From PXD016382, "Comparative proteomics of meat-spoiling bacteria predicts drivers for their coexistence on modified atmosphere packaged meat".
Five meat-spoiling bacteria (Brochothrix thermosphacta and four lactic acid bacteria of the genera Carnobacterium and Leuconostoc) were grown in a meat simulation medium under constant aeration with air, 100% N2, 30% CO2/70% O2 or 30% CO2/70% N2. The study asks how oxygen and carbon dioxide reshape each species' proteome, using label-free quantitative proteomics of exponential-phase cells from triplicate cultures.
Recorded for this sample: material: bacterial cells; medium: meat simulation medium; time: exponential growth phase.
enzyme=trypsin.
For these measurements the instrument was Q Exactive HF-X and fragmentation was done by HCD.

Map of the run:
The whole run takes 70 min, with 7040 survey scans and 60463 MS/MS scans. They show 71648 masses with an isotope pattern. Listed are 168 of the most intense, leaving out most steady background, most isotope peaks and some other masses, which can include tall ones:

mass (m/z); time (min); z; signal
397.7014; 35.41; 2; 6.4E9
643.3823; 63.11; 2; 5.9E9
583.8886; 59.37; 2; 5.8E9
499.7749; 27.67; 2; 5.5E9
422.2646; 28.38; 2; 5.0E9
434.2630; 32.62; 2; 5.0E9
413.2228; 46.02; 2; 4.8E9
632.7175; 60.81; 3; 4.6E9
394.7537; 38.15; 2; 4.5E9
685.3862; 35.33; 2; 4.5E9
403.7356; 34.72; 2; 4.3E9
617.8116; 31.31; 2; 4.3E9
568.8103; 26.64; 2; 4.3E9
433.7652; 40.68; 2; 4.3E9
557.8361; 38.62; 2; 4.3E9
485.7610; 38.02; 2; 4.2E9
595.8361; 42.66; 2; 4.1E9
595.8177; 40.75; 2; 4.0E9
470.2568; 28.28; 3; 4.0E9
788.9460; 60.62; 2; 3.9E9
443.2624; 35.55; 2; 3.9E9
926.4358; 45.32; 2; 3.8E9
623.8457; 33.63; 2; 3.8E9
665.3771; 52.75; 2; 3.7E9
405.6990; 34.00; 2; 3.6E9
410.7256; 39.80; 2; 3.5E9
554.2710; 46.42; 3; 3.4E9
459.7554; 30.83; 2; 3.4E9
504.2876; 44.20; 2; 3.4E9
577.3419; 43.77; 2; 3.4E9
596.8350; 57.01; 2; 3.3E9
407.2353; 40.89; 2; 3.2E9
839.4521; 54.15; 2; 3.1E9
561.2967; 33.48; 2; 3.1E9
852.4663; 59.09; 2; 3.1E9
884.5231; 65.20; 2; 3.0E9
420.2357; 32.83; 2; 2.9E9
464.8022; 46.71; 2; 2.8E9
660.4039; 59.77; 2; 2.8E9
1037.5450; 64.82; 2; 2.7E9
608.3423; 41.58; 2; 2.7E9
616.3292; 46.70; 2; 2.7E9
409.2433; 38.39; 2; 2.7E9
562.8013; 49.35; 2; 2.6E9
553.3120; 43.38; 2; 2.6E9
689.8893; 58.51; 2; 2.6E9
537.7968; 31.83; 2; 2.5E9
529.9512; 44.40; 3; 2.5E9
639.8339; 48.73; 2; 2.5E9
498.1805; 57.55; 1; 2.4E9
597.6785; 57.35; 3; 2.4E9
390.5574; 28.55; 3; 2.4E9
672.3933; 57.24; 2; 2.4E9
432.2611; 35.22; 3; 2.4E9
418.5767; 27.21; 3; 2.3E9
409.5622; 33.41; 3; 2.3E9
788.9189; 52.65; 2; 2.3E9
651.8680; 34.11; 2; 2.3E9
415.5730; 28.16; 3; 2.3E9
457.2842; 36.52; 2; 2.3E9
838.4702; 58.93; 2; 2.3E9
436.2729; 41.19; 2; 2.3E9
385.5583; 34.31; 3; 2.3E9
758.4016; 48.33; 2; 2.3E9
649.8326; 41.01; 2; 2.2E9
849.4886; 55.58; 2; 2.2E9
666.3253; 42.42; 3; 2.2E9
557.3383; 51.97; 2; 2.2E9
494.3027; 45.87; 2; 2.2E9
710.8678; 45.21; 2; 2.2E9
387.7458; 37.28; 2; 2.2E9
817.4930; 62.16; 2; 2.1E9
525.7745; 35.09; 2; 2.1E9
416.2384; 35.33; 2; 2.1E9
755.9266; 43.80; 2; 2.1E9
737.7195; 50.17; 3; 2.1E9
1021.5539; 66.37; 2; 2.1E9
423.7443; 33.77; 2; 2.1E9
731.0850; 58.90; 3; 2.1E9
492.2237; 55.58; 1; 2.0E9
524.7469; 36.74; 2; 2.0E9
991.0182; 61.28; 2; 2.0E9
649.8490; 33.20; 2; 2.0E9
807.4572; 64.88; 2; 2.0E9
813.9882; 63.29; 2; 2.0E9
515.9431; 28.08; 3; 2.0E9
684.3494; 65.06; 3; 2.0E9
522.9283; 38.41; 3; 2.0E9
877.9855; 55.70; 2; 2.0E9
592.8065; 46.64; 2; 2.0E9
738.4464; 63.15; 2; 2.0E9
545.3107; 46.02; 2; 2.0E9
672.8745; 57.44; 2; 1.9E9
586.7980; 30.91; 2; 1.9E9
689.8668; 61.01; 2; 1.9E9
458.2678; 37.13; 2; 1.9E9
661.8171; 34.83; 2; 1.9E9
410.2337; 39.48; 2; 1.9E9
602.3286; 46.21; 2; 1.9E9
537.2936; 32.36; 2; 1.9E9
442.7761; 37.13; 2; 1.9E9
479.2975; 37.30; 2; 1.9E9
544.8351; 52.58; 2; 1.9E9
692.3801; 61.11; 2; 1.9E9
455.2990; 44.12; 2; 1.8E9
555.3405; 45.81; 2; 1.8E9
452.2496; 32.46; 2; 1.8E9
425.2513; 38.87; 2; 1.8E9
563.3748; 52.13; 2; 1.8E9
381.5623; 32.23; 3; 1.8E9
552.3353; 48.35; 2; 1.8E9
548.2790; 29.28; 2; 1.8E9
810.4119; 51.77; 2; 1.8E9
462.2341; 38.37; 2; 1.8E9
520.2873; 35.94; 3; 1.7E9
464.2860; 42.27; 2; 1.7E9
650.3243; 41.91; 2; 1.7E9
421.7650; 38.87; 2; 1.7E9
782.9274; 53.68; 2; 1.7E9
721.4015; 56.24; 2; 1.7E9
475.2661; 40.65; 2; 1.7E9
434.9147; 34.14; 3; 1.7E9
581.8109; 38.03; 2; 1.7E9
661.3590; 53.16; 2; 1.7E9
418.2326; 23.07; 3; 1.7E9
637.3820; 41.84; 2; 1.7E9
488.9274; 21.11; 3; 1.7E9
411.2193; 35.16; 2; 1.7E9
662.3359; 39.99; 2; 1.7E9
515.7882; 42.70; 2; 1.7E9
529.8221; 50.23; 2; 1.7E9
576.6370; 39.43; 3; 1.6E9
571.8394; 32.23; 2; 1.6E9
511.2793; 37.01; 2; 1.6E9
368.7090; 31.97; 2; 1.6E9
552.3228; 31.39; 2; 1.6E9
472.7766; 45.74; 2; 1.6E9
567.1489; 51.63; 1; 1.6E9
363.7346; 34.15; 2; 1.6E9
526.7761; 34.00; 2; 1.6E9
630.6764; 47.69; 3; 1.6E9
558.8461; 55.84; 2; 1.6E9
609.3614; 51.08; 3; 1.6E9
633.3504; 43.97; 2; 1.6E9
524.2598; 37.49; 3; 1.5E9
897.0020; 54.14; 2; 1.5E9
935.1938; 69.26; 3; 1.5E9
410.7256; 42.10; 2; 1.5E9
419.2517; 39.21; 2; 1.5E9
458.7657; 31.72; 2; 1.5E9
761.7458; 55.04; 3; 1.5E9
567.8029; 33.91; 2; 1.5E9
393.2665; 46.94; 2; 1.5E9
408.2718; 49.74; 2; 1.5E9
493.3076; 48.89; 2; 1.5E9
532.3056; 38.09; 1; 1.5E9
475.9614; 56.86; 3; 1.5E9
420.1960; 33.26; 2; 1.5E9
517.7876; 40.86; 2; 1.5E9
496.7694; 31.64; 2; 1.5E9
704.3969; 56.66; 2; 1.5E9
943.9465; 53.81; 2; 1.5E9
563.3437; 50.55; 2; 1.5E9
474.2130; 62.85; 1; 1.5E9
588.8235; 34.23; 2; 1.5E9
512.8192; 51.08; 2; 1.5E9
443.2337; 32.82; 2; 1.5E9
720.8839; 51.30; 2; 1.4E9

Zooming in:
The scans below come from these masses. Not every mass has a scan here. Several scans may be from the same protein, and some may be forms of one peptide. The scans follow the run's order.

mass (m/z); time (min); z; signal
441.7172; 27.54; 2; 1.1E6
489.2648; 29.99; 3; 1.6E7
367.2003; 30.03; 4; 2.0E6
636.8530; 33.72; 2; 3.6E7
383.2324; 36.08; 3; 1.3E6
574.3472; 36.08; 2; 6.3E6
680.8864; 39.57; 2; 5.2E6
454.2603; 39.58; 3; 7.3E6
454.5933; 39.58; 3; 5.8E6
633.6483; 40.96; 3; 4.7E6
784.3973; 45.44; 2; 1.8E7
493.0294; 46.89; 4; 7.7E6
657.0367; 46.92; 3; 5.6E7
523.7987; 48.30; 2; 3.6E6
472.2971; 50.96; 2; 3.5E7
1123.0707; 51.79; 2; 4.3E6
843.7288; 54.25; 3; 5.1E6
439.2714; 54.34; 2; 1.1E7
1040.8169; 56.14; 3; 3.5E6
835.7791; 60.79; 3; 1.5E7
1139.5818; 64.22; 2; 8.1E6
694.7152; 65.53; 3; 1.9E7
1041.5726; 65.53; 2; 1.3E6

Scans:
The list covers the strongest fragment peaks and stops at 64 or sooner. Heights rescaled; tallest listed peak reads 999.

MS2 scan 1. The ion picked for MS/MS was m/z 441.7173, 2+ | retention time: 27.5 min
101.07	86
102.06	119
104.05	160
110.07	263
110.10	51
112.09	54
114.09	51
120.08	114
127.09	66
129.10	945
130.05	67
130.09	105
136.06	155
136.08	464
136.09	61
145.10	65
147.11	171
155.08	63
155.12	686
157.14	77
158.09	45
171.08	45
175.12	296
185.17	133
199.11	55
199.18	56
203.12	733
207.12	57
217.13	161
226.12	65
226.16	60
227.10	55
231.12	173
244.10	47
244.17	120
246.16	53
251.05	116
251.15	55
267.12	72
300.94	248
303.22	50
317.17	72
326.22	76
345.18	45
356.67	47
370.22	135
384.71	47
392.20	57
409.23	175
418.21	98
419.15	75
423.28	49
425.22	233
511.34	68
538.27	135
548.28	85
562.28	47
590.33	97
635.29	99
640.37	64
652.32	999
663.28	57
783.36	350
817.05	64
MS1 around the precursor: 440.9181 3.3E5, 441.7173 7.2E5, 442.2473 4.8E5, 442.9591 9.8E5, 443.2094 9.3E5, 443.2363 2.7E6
First choice: VMNEYAR (prob. 0.99)
Marked peaks:
102.06 immonium E
104.05 immonium M
112.09 immonium R-NH3
136.08 immonium Y
158.09 y1-NH3
175.12 y1
203.12 a2
231.12 b2
246.16 y2
317.17 a3
392.20 y3-NH3
409.23 y3
538.27 y4
635.29 y5-NH3
652.32 y5
783.36 y6

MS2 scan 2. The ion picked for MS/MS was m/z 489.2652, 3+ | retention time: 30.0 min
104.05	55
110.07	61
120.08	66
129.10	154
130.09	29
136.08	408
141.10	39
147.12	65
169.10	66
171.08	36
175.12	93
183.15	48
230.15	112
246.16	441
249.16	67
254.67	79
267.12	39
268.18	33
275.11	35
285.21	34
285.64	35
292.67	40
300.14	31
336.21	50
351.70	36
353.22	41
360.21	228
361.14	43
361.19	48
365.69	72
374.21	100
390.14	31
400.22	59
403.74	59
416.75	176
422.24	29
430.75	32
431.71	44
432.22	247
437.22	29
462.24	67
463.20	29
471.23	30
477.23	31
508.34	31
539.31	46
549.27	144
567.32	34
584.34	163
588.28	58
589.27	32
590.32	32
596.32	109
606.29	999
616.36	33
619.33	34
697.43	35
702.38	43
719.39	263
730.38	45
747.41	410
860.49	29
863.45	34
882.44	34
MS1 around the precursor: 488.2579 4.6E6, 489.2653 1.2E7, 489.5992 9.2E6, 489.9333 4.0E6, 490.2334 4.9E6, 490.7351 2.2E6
First choice: KRPAMYIGSTDAR (prob. 0.99)
Marked peaks:
104.05 immonium M
136.08 immonium Y
141.10 internal PA-CO
169.10 internal PA
175.12 y1
246.16 y2
268.18 b2-NH3
285.21 b2
292.67 b5^2+
300.14 internal PAM
361.14 internal GSTD
361.19 y3
365.69 b6-NH3^2+
374.21 b6^2+
422.24 b7-NH3^2+
430.75 b7^2+
462.24 y4
549.27 y5
567.32 b5-NH3
584.34 b5
588.28 y6-H2O
606.29 y6
730.38 b6-NH3
747.41 b6
860.49 b7
882.44 y8

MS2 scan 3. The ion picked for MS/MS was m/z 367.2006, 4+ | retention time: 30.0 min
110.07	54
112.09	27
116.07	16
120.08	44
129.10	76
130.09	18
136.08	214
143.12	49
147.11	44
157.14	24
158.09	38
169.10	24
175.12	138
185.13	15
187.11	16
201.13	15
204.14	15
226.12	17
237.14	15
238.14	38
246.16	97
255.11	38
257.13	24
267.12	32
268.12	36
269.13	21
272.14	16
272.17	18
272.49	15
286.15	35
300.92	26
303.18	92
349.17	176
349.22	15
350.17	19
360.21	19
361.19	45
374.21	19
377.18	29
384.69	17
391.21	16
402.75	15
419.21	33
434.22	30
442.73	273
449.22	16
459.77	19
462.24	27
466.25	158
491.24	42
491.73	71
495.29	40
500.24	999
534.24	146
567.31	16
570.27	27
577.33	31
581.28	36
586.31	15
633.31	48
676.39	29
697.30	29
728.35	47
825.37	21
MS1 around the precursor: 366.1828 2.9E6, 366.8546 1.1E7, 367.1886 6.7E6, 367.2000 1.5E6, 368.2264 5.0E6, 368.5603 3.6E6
The same neutral mass as scan 2, at another charge and at about the same time. Shared peaks include scan 2's b6^2+, y1, y2 and y3.
First choice: KRPAMYIGSTDAR (prob. 0.90)
Marked peaks:
136.08 immonium Y
158.09 y1-NH3
175.12 y1
246.16 y2
361.19 y3
374.21 b6^2+
534.24 y10-NH3^2+
567.31 b5-NH3

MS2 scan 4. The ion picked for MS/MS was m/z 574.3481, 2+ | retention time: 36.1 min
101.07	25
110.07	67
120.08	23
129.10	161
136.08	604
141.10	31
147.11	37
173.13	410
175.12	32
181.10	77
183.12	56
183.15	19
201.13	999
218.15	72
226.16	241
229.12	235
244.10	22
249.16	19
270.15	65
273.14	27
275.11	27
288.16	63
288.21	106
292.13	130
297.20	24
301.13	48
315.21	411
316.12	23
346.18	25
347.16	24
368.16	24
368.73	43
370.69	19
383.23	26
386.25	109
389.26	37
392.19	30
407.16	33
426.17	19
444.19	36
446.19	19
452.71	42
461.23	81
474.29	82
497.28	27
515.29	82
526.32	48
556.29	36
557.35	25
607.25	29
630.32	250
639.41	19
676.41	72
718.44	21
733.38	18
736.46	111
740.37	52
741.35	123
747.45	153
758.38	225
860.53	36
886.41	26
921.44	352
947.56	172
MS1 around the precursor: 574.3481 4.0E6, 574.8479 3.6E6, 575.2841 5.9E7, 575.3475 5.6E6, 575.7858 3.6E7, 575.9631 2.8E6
First choice: SISIASSLNKK (prob. 0.99)
Marked peaks:
129.10 y1-H2O
147.11 y1
173.13 a2
183.12 b2-H2O
201.13 b2
270.15 b3-H2O
288.16 b3
383.23 b4-H2O
389.26 y3
474.29 y9^2+
676.41 y6
747.45 y7
860.53 y8
947.56 y9
Looks chimeric with: DLYQDEAPKA, 2+, precursor 575.28. Ions: y2 218.15, b2 229.12, y3 315.21, y4 386.25, b3 392.19, y5 515.29, y6 630.32, y7 758.38, y8 921.44

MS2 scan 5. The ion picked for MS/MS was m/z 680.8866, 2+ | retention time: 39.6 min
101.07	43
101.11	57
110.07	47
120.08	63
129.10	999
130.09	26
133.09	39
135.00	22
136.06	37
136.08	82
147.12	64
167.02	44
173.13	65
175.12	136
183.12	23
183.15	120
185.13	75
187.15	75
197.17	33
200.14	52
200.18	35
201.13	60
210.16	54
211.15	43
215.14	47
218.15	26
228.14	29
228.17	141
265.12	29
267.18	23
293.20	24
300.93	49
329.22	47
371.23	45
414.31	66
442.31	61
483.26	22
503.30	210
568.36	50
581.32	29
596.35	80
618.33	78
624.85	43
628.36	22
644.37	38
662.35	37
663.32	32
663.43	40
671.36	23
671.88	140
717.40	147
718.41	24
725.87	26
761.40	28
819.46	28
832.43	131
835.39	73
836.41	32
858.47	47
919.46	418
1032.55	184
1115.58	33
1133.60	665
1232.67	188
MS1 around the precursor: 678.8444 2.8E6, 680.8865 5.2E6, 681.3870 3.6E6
First choice: KVTLSDVDSLQR (prob. 0.99)
Marked peaks:
101.07 immonium Q
101.11 a1
173.13 internal VT-CO
175.12 y1
183.12 internal VT-H2O
187.15 internal TL-CO
200.18 a2
201.13 internal VT
210.16 b2-H2O
211.15 b2-NH3
215.14 internal TL
228.17 b2
329.22 b3
414.31 a4
442.31 b4
503.30 y4
618.33 y5
644.37 b6
671.88 precursor-H2O^2+
717.40 y6
832.43 y7
858.47 b8
919.46 y8
1032.55 y9
1115.58 y10-H2O
1133.60 y10
1232.67 y11

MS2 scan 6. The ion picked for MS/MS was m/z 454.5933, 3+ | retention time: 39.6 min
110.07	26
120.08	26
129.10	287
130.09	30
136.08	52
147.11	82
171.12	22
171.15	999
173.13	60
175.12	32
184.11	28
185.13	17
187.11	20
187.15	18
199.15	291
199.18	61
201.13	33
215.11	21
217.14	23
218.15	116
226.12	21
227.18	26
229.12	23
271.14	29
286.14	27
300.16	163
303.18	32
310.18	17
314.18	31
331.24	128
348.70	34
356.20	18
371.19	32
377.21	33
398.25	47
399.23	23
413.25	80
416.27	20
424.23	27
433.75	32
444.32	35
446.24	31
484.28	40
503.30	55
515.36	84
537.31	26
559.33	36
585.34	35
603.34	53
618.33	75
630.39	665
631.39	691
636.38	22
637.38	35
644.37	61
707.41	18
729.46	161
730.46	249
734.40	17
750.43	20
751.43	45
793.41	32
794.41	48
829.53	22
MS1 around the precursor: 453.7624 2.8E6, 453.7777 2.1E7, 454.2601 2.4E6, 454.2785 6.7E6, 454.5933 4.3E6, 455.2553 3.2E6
First choice: unassigned

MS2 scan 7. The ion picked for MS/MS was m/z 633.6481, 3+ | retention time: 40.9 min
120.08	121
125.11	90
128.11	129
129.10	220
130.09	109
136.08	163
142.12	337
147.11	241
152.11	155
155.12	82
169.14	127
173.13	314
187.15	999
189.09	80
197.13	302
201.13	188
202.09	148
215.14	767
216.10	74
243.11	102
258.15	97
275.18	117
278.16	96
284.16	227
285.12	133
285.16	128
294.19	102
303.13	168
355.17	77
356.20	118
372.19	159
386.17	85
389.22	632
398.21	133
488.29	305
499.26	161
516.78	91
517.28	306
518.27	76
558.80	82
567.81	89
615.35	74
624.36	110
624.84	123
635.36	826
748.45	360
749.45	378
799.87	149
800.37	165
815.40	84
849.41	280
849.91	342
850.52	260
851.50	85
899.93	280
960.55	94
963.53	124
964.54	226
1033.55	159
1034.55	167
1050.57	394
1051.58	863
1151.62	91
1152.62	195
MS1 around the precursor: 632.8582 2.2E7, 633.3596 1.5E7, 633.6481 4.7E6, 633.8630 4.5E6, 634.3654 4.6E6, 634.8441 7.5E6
First choice: VTVYRDGYEYEQTFK with an M+1 precursor (prob. 0.90)
Marked peaks:
120.08 immonium F
129.10 y1-H2O
130.09 y1-NH3
136.08 immonium Y
147.11 y1
173.13 a2
201.13 b2
294.19 y2
799.87 y12^2+
800.37 y12^2+ 13C
815.40 y6
849.41 y13^2+
849.91 y13^2+ 13C
899.93 y14^2+

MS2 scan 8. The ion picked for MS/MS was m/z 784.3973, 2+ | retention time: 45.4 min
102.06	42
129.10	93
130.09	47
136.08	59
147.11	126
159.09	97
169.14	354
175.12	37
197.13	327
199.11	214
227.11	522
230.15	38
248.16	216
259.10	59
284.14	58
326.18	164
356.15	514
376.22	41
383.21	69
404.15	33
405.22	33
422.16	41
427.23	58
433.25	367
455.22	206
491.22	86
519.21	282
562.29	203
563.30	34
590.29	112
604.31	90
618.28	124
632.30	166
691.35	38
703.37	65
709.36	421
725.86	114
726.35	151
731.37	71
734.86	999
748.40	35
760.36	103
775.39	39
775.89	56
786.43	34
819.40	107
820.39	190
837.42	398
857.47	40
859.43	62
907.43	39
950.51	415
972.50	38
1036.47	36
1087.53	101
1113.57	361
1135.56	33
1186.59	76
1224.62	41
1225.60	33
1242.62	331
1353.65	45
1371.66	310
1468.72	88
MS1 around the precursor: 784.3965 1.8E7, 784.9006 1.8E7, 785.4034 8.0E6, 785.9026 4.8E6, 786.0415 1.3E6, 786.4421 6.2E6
First choice: VPEEYLQFEGQTK (prob. 0.99)
Marked peaks:
102.06 immonium E
129.10 y1-H2O
130.09 y1-NH3
136.08 immonium Y
147.11 y1
169.14 a2
197.13 b2
199.11 internal PE-CO
227.11 internal PE
230.15 y2-H2O
248.16 y2
259.10 internal EE
326.18 b3
356.15 internal PEE
376.22 y3
404.15 internal EEY-H2O
405.22 internal YLQ
422.16 internal EEY
427.23 a4
433.25 y4
455.22 b4
519.21 internal PEEY
562.29 y5
590.29 a5
618.28 b5
632.30 internal PEEYL
691.35 y6-H2O
703.37 a6
709.36 y6
725.86 y12-H2O^2+
726.35 y12-NH3^2+
731.37 b6
734.86 y12^2+
760.36 internal PEEYLQ
775.39 precursor-H2O^2+
775.89 precursor-NH3^2+
819.40 y7-H2O
820.39 y7-NH3
837.42 y7
859.43 b7
950.51 y8
1113.57 y9
1135.56 b9
1225.60 y10-NH3
1242.62 y10
1353.65 y11-H2O
1371.66 y11
1468.72 y12

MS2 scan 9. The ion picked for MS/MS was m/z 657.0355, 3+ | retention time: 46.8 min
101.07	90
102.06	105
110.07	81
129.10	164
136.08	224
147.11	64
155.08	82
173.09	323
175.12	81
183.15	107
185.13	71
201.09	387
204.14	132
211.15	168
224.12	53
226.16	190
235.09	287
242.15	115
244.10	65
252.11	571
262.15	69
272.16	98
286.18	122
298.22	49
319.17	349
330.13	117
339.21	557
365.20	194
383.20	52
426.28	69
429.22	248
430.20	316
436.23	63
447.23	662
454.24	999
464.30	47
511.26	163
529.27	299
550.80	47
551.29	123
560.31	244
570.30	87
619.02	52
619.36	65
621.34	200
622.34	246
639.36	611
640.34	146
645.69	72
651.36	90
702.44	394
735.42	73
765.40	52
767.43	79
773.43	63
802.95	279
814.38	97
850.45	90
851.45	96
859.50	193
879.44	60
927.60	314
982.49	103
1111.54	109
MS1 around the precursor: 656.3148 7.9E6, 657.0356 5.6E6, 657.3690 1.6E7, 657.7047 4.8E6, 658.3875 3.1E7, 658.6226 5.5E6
First choice: NHIASIENYPKPGIIFR (prob. 0.99)
Marked peaks:
102.06 immonium E
110.07 immonium H
136.08 immonium Y
175.12 y1
224.12 a2
235.09 b2-NH3
252.11 b2
272.16 internal IAS
365.20 b3
436.23 b4
464.30 y8^2+
619.02 y16^3+
619.36 y16^3+ 13C
651.36 precursor-NH3^3+
702.44 y6
765.40 b7
767.43 y13^2+
802.95 y14^2+
851.45 a8
859.50 y15^2+
879.44 b8

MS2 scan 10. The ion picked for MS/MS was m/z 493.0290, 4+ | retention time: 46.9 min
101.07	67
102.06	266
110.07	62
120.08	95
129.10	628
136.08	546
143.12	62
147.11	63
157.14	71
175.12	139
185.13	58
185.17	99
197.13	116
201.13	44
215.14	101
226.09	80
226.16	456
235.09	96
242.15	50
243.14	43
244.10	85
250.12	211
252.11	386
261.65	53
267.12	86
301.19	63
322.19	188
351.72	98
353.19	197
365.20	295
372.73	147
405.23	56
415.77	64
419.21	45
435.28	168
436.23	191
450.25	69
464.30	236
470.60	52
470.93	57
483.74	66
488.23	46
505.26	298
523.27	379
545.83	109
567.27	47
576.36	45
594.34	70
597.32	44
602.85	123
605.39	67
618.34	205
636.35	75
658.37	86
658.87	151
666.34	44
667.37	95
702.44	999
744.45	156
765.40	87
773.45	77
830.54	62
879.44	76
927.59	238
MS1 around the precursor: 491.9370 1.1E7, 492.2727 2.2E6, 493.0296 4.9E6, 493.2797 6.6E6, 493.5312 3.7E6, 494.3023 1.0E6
The same neutral mass as scan 9, at another charge and at about the same time. Recurring here: that scan's b2, b3, b4, b7, b8, y1, y6 and y8^2+.
First choice: NHIASIENYPKPGIIFR (prob. 0.99)
Marked peaks:
102.06 immonium E
110.07 immonium H
120.08 immonium F
136.08 immonium Y
157.14 internal IA-CO
175.12 y1
185.13 internal IA
201.13 internal SI
215.14 internal IE-CO
226.09 internal EN-H2O
226.16 internal PK
235.09 b2-NH3
243.14 internal IE
244.10 internal EN
252.11 b2
322.19 y2
351.72 y6^2+
365.20 b3
415.77 y7^2+
419.21 b4-NH3
435.28 y3
436.23 b4
464.30 y8^2+
505.26 b5-H2O
523.27 b5
545.83 y9^2+
594.34 y10-NH3^2+
602.85 y10^2+
605.39 y5
618.34 b6-H2O
636.35 b6
658.37 y11-H2O^2+
658.87 y11-NH3^2+
667.37 y11^2+
702.44 y6
765.40 b7
830.54 y7
879.44 b8
927.59 y8

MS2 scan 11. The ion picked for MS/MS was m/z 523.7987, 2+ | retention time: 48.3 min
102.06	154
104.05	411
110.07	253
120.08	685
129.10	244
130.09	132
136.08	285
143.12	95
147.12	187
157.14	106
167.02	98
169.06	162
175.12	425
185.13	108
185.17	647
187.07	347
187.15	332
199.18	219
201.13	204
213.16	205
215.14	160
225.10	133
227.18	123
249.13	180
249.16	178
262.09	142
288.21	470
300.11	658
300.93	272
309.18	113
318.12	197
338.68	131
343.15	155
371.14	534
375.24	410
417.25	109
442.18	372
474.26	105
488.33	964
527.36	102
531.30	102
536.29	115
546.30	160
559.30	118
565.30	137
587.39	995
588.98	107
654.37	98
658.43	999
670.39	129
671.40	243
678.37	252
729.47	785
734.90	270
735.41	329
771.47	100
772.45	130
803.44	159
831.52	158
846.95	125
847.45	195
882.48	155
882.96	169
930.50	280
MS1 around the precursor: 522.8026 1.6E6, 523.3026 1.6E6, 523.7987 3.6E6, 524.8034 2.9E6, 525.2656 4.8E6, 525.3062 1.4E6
First choice: EGMAAVISIR (prob. 0.90)
Marked peaks:
102.06 a1
104.05 immonium M
169.06 b2-H2O
175.12 y1
185.17 internal VI-CO
187.07 b2
201.13 internal IS
213.16 internal VI
288.21 y2
300.11 b3-H2O
318.12 b3
371.14 b4-H2O
375.24 y3
442.18 b5-H2O
488.33 y4
587.39 y5
658.43 y6
729.47 y7

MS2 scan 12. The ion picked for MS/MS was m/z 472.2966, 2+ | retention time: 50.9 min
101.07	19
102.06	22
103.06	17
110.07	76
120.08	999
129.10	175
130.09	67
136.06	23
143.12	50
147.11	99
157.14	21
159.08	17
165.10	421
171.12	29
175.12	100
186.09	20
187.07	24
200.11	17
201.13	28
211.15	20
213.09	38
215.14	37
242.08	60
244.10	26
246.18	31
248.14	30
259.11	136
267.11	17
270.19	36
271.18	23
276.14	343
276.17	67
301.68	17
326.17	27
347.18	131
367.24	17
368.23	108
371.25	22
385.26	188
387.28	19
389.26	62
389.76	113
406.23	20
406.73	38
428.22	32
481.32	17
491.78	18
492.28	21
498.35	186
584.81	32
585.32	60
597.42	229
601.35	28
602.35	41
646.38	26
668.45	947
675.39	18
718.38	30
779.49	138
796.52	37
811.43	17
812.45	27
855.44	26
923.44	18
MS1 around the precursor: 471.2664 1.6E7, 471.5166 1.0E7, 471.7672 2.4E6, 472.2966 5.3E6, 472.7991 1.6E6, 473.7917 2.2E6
First choice: FQAVLPLR (prob. 0.99)
Marked peaks:
101.07 immonium Q
120.08 immonium F
143.12 internal AV-CO
171.12 internal AV
175.12 y1
200.11 internal QA
211.15 internal LP
248.14 a2
259.11 b2-NH3
276.14 b2
347.18 b3
368.23 y3-NH3
385.26 y3
481.32 y4-NH3
498.35 y4
597.42 y5
668.45 y6
779.49 y7-NH3
796.52 y7

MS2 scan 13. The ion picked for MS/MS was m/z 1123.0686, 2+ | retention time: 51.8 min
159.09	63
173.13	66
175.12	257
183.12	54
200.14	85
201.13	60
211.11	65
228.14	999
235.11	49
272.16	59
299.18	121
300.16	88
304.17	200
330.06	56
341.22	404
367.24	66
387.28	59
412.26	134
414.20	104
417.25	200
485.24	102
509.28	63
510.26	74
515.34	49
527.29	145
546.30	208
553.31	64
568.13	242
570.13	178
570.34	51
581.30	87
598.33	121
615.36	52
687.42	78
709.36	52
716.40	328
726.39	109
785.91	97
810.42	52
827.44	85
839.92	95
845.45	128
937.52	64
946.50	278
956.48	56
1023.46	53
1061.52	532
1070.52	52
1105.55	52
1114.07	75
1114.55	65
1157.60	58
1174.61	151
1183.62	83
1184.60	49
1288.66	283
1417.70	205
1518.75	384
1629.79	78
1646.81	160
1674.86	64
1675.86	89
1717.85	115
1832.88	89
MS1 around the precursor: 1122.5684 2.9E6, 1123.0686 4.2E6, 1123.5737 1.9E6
First choice: LNIADAQTENIDTEGLEIER with an M+1 precursor (prob. 0.99)
Marked peaks:
175.12 y1
200.14 a2
211.11 b2-NH3
228.14 b2
299.18 internal NIA
300.16 internal IAD
304.17 y2
341.22 b3
412.26 b4
414.20 internal NIAD
417.25 y3
509.28 b5-H2O
510.26 b5-NH3
527.29 b5
546.30 y4
570.34 a6
581.30 b6-NH3
598.33 b6
709.36 b7-NH3
716.40 y6
726.39 b7
810.42 b8-NH3
827.44 b8
845.45 y7
946.50 y8
956.48 b9
1061.52 y9
1070.52 b10
1174.61 y10
1183.62 b11
1288.66 y11
1417.70 y12
1518.75 y13
1629.79 y14-NH3
1646.81 y14
1717.85 y15
1832.88 y16

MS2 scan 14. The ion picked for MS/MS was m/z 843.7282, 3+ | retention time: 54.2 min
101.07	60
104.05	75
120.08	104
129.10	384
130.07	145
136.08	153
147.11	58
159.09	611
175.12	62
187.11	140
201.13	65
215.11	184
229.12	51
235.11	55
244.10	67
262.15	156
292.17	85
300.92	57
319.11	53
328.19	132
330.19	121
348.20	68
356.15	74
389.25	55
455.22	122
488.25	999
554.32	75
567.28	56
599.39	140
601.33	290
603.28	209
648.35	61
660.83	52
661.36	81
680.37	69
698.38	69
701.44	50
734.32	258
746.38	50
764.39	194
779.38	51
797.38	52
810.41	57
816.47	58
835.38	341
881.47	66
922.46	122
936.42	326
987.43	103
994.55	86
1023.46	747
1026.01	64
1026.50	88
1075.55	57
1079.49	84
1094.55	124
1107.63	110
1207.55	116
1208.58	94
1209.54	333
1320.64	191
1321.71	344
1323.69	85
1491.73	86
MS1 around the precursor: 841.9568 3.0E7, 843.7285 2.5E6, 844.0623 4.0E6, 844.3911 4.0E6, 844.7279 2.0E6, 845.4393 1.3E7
First choice: YKGLGEMNADQLWSTTMDPESR (prob. 0.99)
Marked peaks:
101.07 immonium Q
104.05 immonium M
136.08 immonium Y
159.09 immonium W
175.12 y1
244.10 internal DQ
262.15 y2
292.17 b2
488.25 y4
603.28 y5
648.35 b6
660.83 b12^2+
734.32 y6
797.38 b14^2+
835.38 y7
936.42 y8
1023.46 y9
1079.49 b10
1207.55 b11
1209.54 y10
1320.64 b12

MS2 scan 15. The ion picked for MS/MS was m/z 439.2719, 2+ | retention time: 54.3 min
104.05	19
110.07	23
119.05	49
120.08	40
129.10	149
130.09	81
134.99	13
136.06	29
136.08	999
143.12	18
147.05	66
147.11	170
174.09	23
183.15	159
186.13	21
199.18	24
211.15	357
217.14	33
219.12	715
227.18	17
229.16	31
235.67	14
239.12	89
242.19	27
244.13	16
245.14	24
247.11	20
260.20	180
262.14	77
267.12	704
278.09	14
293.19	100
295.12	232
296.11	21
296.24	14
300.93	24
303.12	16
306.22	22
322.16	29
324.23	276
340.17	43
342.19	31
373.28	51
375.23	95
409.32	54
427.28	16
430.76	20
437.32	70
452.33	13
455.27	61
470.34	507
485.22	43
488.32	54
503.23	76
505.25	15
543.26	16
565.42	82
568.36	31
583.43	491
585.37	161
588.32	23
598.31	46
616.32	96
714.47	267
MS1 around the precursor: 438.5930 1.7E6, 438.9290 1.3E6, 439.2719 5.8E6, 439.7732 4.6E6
First choice: YMLPLIK (prob. 0.99)
Marked peaks:
104.05 immonium M
129.10 y1-H2O
130.09 y1-NH3
136.08 immonium Y
147.11 y1
183.15 internal LP-CO
199.18 internal LI-CO
211.15 internal LP
227.18 internal LI
235.67 y4^2+
242.19 y2-H2O
260.20 y2
267.12 a2
295.12 b2
324.23 internal LPL
342.19 internal MLP
373.28 y3
430.76 precursor-NH3^2+
437.32 internal LPLI
452.33 y4-H2O
455.27 internal MLPL
470.34 y4
583.43 y5
714.47 y6

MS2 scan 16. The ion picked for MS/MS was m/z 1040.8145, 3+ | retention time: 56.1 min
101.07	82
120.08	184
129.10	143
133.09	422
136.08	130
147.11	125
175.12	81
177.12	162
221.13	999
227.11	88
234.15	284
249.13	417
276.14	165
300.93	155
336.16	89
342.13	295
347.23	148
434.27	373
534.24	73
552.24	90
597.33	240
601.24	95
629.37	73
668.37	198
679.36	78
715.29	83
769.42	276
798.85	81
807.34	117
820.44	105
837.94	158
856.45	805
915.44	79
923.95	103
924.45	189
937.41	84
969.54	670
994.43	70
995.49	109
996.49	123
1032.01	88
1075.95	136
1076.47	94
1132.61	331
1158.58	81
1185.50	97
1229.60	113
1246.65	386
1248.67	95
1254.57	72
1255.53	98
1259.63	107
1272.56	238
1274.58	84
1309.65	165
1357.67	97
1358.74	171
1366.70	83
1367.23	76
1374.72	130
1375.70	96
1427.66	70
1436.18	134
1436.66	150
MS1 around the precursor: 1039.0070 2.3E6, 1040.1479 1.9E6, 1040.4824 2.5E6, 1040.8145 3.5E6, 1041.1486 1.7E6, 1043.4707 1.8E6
First choice: TFSDTFEKDNSPEDMQNYLSTAYSLSK with an M+2 precursor (prob. 0.85) or TFSDTFEKDNSPEDMQ(deam)NYLSTAYSLSK with an M+1 precursor (prob. 0.10)
Either deamidation, or the instrument picked a heavier isotope.
Marked peaks (first sequence):
101.07 immonium Q
120.08 immonium F
129.10 y1-H2O
136.08 immonium Y
147.11 y1
221.13 a2
227.11 internal PE
234.15 y2
249.13 b2
336.16 b3
342.13 internal PED
347.23 y3
434.27 y4
552.24 b5
597.33 y5
601.24 internal PEDMQ
668.37 y6
769.42 y7
807.34 b14^2+
856.45 y8
923.95 y16^2+
924.45 y16^2+ 13C
969.54 y9
1132.61 y10
1246.65 y11
1255.53 b11-NH3
1272.56 b11
1357.67 y12-NH3
1374.72 y12

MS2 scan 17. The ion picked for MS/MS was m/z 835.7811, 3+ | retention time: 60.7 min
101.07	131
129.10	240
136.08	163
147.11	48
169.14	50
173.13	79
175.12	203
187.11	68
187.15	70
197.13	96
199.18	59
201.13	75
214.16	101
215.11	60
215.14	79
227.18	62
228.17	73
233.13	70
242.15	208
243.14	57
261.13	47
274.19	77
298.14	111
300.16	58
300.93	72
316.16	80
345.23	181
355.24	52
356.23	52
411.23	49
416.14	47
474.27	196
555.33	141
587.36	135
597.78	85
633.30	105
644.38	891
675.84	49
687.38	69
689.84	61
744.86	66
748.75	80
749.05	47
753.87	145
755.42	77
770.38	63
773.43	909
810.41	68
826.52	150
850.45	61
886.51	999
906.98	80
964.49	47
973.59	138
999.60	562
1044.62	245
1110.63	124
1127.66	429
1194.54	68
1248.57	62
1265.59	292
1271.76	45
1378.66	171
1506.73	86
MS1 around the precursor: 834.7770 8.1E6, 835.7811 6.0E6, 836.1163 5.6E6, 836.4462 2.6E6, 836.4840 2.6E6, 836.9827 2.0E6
First choice: VKQTTEYNDDAIQILEGLEAVR (prob. 0.99)
Marked peaks:
101.07 immonium Q
136.08 immonium Y
175.12 y1
199.18 internal IL-CO
214.16 internal IQ-CO
215.14 internal LE-CO
227.18 internal IL
228.17 b2
242.15 internal IQ
243.14 internal LE
274.19 y2
300.16 internal DAI
345.23 y3
355.24 internal IQI
356.23 b3
416.14 internal NDDA
474.27 y4
555.33 y10-H2O^2+
587.36 y5
597.78 b10^2+
633.30 b11^2+
644.38 y6
687.38 b6
689.84 b12^2+
744.86 b13-H2O^2+
753.87 b13^2+
755.42 y7-H2O
773.43 y7
810.41 b14^2+
850.45 b7
886.51 y8
964.49 b8
999.60 y9
1110.63 y10-NH3
1127.66 y10
1194.54 b10
1265.59 b11
1378.66 b12
1506.73 b13
Looks chimeric with: TVAENIAFPLEIAGVK, 2+, precursor 836.48. Ions: y1 147.11, b2 201.13, y8 826.52, y9 973.59, y10 1044.62, y12 1271.76

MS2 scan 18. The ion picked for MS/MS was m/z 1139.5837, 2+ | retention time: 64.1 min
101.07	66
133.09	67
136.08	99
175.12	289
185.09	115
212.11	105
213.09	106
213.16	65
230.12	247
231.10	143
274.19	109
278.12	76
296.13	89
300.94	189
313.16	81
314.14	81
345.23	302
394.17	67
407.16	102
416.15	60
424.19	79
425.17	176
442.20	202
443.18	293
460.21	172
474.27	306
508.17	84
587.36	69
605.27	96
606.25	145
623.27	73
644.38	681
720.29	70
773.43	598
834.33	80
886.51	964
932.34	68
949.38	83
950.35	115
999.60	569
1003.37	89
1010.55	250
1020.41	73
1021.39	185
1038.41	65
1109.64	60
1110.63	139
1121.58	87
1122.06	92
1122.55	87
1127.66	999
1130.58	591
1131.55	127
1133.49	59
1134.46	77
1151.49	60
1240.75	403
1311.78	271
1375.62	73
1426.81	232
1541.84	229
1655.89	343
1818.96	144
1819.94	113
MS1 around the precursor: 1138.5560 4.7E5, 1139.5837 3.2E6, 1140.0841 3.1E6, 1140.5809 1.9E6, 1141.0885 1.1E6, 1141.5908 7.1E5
Compared with scan 17, the neutral mass is about 227.17 Da lighter. Recurring here: scan 17's y3, y4, y5, y6, y7, y8, y9 and y10. Moved by the same mass: that scan's b6 to 460.21 (b4 here), b7 to 623.27 (b5 here), b11 to 1038.41 (b9 here), b12 to 1151.49 (b10 here).
First choice: QTTEYNDDAIQILEGLEAVR (prob. 0.99)
Marked peaks:
101.07 a1
136.08 immonium Y
175.12 y1
212.11 b2-H2O
213.09 b2-NH3
230.12 b2
231.10 internal TE
274.19 y2
278.12 internal YN
313.16 b3-H2O
314.14 b3-NH3
345.23 y3
394.17 internal TEY
407.16 internal EYN
416.15 internal NDDA
442.20 b4-H2O
443.18 b4-NH3
460.21 b4
474.27 y4
587.36 y5
605.27 b5-H2O
606.25 b5-NH3
623.27 b5
644.38 y6
720.29 b6-NH3
773.43 y7
834.33 b7-H2O
886.51 y8
949.38 b8-H2O
950.35 b8-NH3
999.60 y9
1020.41 b9-H2O
1021.39 b9-NH3
1038.41 b9
1109.64 y10-H2O
1110.63 y10-NH3
1127.66 y10
1130.58 precursor-H2O^2+
1133.49 b10-H2O
1151.49 b10
1240.75 y11
1311.78 y12
1375.62 b12-NH3
1426.81 y13
1541.84 y14
1655.89 y15
1818.96 y16

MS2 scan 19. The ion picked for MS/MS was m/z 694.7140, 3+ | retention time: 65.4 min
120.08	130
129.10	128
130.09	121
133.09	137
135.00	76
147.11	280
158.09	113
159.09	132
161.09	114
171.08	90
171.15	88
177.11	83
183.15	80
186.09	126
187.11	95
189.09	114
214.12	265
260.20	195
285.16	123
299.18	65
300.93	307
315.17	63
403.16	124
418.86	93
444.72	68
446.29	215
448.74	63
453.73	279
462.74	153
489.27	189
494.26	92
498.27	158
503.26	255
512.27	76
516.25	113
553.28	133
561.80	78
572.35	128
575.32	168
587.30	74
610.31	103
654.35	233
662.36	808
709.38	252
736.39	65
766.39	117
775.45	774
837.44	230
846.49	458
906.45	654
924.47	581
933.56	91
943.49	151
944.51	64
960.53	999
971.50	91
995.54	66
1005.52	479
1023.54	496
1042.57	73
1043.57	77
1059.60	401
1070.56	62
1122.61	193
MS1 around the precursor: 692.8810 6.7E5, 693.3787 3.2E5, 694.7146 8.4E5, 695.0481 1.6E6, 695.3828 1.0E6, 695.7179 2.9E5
First choice: TSGGLHGVGASVVNALSEWLK (prob. 0.99)
Marked peaks:
129.10 y1-H2O
130.09 y1-NH3
147.11 y1
158.09 internal NA-CO
159.09 immonium W
161.09 a2
171.08 b2-H2O
186.09 internal NA
187.11 internal SV
189.09 b2
214.12 internal VN
260.20 y2
285.16 internal VNA
299.18 internal NAL
315.17 internal SGGL
403.16 internal SEW
446.29 y3
453.73 b11-H2O^2+
462.74 b11^2+
503.26 b12-H2O^2+
512.27 b12^2+
516.25 internal LSEW
553.28 b6
561.80 b13^2+
575.32 y4
610.31 b14-NH3^2+
654.35 b15^2+
662.36 y5
709.38 b8
766.39 b9
775.45 y6
837.44 b10
846.49 y7
906.45 b11-H2O
924.47 b11
960.53 y8
995.54 a12
1005.52 b12-H2O
1023.54 b12
1042.57 y9-NH3
1043.57 y9-NH3 13C
1059.60 y9
1122.61 b13

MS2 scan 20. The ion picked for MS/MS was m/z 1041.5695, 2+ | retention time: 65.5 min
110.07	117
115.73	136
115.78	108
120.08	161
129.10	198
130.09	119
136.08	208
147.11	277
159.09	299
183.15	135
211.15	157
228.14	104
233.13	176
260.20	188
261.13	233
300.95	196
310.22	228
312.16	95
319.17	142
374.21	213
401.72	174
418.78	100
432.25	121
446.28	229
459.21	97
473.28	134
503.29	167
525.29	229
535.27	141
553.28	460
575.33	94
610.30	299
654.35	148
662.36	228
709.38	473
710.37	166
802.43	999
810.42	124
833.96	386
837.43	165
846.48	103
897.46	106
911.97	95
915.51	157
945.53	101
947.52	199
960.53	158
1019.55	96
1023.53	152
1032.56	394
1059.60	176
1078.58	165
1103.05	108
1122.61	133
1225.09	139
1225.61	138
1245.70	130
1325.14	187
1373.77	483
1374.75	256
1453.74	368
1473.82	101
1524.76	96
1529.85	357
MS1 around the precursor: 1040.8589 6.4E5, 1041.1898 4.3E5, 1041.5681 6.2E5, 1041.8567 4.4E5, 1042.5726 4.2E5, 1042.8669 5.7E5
Same neutral mass as scan 19, in a different charge state and at about the same time. Shared peaks include that scan's y1, y2, y3, y4, y5, y7, y8 and y9.
First choice: TSGGLHGVGASVVNALSEWLK (prob. 0.99)
Marked peaks:
110.07 immonium H
129.10 y1-H2O
130.09 y1-NH3
147.11 y1
159.09 immonium W
228.14 internal GGL
260.20 y2
446.28 y3
535.27 b6-H2O
553.28 b6
575.33 y4
610.30 b7
654.35 b15^2+
662.36 y5
709.38 b8
810.42 b18-NH3^2+
833.96 y16^2+
837.43 b10
846.48 y7
911.97 b19^2+
947.52 y19^2+
960.53 y8
1023.53 b12
1032.56 precursor-H2O^2+
1059.60 y9
1122.61 b13
1245.70 y11
1373.77 y13
1529.85 y15

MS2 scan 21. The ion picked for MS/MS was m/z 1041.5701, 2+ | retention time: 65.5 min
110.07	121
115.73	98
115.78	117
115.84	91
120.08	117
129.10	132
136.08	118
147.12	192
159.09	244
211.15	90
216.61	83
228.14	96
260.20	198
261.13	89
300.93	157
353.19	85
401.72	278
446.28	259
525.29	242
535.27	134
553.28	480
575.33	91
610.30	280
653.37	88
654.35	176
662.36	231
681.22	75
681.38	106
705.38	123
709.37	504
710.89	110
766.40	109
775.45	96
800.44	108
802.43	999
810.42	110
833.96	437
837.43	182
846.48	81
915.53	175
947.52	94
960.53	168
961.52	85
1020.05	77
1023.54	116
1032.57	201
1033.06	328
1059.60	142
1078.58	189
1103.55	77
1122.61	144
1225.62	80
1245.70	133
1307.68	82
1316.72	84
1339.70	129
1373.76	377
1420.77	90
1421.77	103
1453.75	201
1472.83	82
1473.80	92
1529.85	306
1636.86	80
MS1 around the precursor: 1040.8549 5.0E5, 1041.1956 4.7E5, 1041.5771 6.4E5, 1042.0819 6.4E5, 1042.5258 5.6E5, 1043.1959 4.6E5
The same precursor as scan 20 and at about the same time. The peaks in common include that scan's y7, y8, y9, y11, y13, y15, y16^2+ and y19^2+.
First choice: TSGGLHGVGASVVNALSEWLK (prob. 0.99)
Marked peaks:
110.07 immonium H
129.10 y1-H2O
147.12 y1
159.09 immonium W
228.14 internal GGL
260.20 y2
446.28 y3
525.29 a6
535.27 b6-H2O
553.28 b6
575.33 y4
610.30 b7
654.35 b15^2+
662.36 y5
681.38 a8
709.37 b8
710.89 b16^2+
766.40 b9
775.45 y6
810.42 b18-NH3^2+
833.96 y16^2+
837.43 b10
846.48 y7
947.52 y19^2+
960.53 y8
1023.54 b12
1032.57 precursor-H2O^2+
1033.06 precursor-NH3^2+
1059.60 y9
1122.61 b13
1245.70 y11
1307.68 b15
1316.72 y12
1373.76 y13
1420.77 b16
1421.77 b16 13C
1472.83 y14
1529.85 y15
1636.86 b18

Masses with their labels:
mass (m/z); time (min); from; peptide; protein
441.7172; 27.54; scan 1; VMNEYAR; parE
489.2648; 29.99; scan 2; KRPAMYIGSTDAR; parE
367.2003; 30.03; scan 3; KRPAMYIGSTDAR; parE
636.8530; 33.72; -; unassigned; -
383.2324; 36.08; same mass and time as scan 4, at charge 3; SISIASSLNKK; N-acetyltransferase (A0A1D2LWG5)
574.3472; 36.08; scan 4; SISIASSLNKK; N-acetyltransferase (A0A1D2LWG5)
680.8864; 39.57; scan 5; KVTLSDVDSLQR; N-acetyltransferase (A0A1D2LWG5)
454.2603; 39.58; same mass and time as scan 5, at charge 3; KVTLSDVDSLQR; N-acetyltransferase (A0A1D2LWG5)
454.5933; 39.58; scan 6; unassigned; -
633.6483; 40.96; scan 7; VTVYRDGYEYEQTFK with an M+1 precursor; parE
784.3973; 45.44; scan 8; VPEEYLQFEGQTK; parE
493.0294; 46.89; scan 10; NHIASIENYPKPGIIFR; apt
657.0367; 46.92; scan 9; NHIASIENYPKPGIIFR; apt
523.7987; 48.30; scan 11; EGMAAVISIR; parE
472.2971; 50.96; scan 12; FQAVLPLR; parE
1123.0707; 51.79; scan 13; LNIADAQTENIDTEGLEIER with an M+1 precursor; N-acetyltransferase (A0A1D2LWG5)
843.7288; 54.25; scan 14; YKGLGEMNADQLWSTTMDPESR; parE
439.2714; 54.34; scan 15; YMLPLIK; parE
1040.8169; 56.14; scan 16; TFSDTFEKDNSPEDMQNYLSTAYSLSK with an M+2 precursor; N-acetyltransferase (A0A1D2LWG5)
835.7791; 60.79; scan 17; VKQTTEYNDDAIQILEGLEAVR; parE
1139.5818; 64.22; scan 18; QTTEYNDDAIQILEGLEAVR; parE
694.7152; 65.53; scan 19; TSGGLHGVGASVVNALSEWLK; parE
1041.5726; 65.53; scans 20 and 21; TSGGLHGVGASVVNALSEWLK; parE

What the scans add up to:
- Scans 1, 2, 3, 7, 8, 11, 12, 14, 15, 17, 18, 19, 20 and 21: 11 peptides of DNA topoisomerase 4 subunit B (parE, A0A1D2L0P2). These scans cover residues 2-36, 112-147, 293-299, 318-340, 445-452, 521-527 and 576-597 of its 659 residues.
- Scans 4, 5, 13 and 16: 4 peptides of N-acetyltransferase (CNY62_03080, A0A1D2LWG5). These scans cover residues 6-17, 22-48, 75-94 and 114-124 of its 172 residues.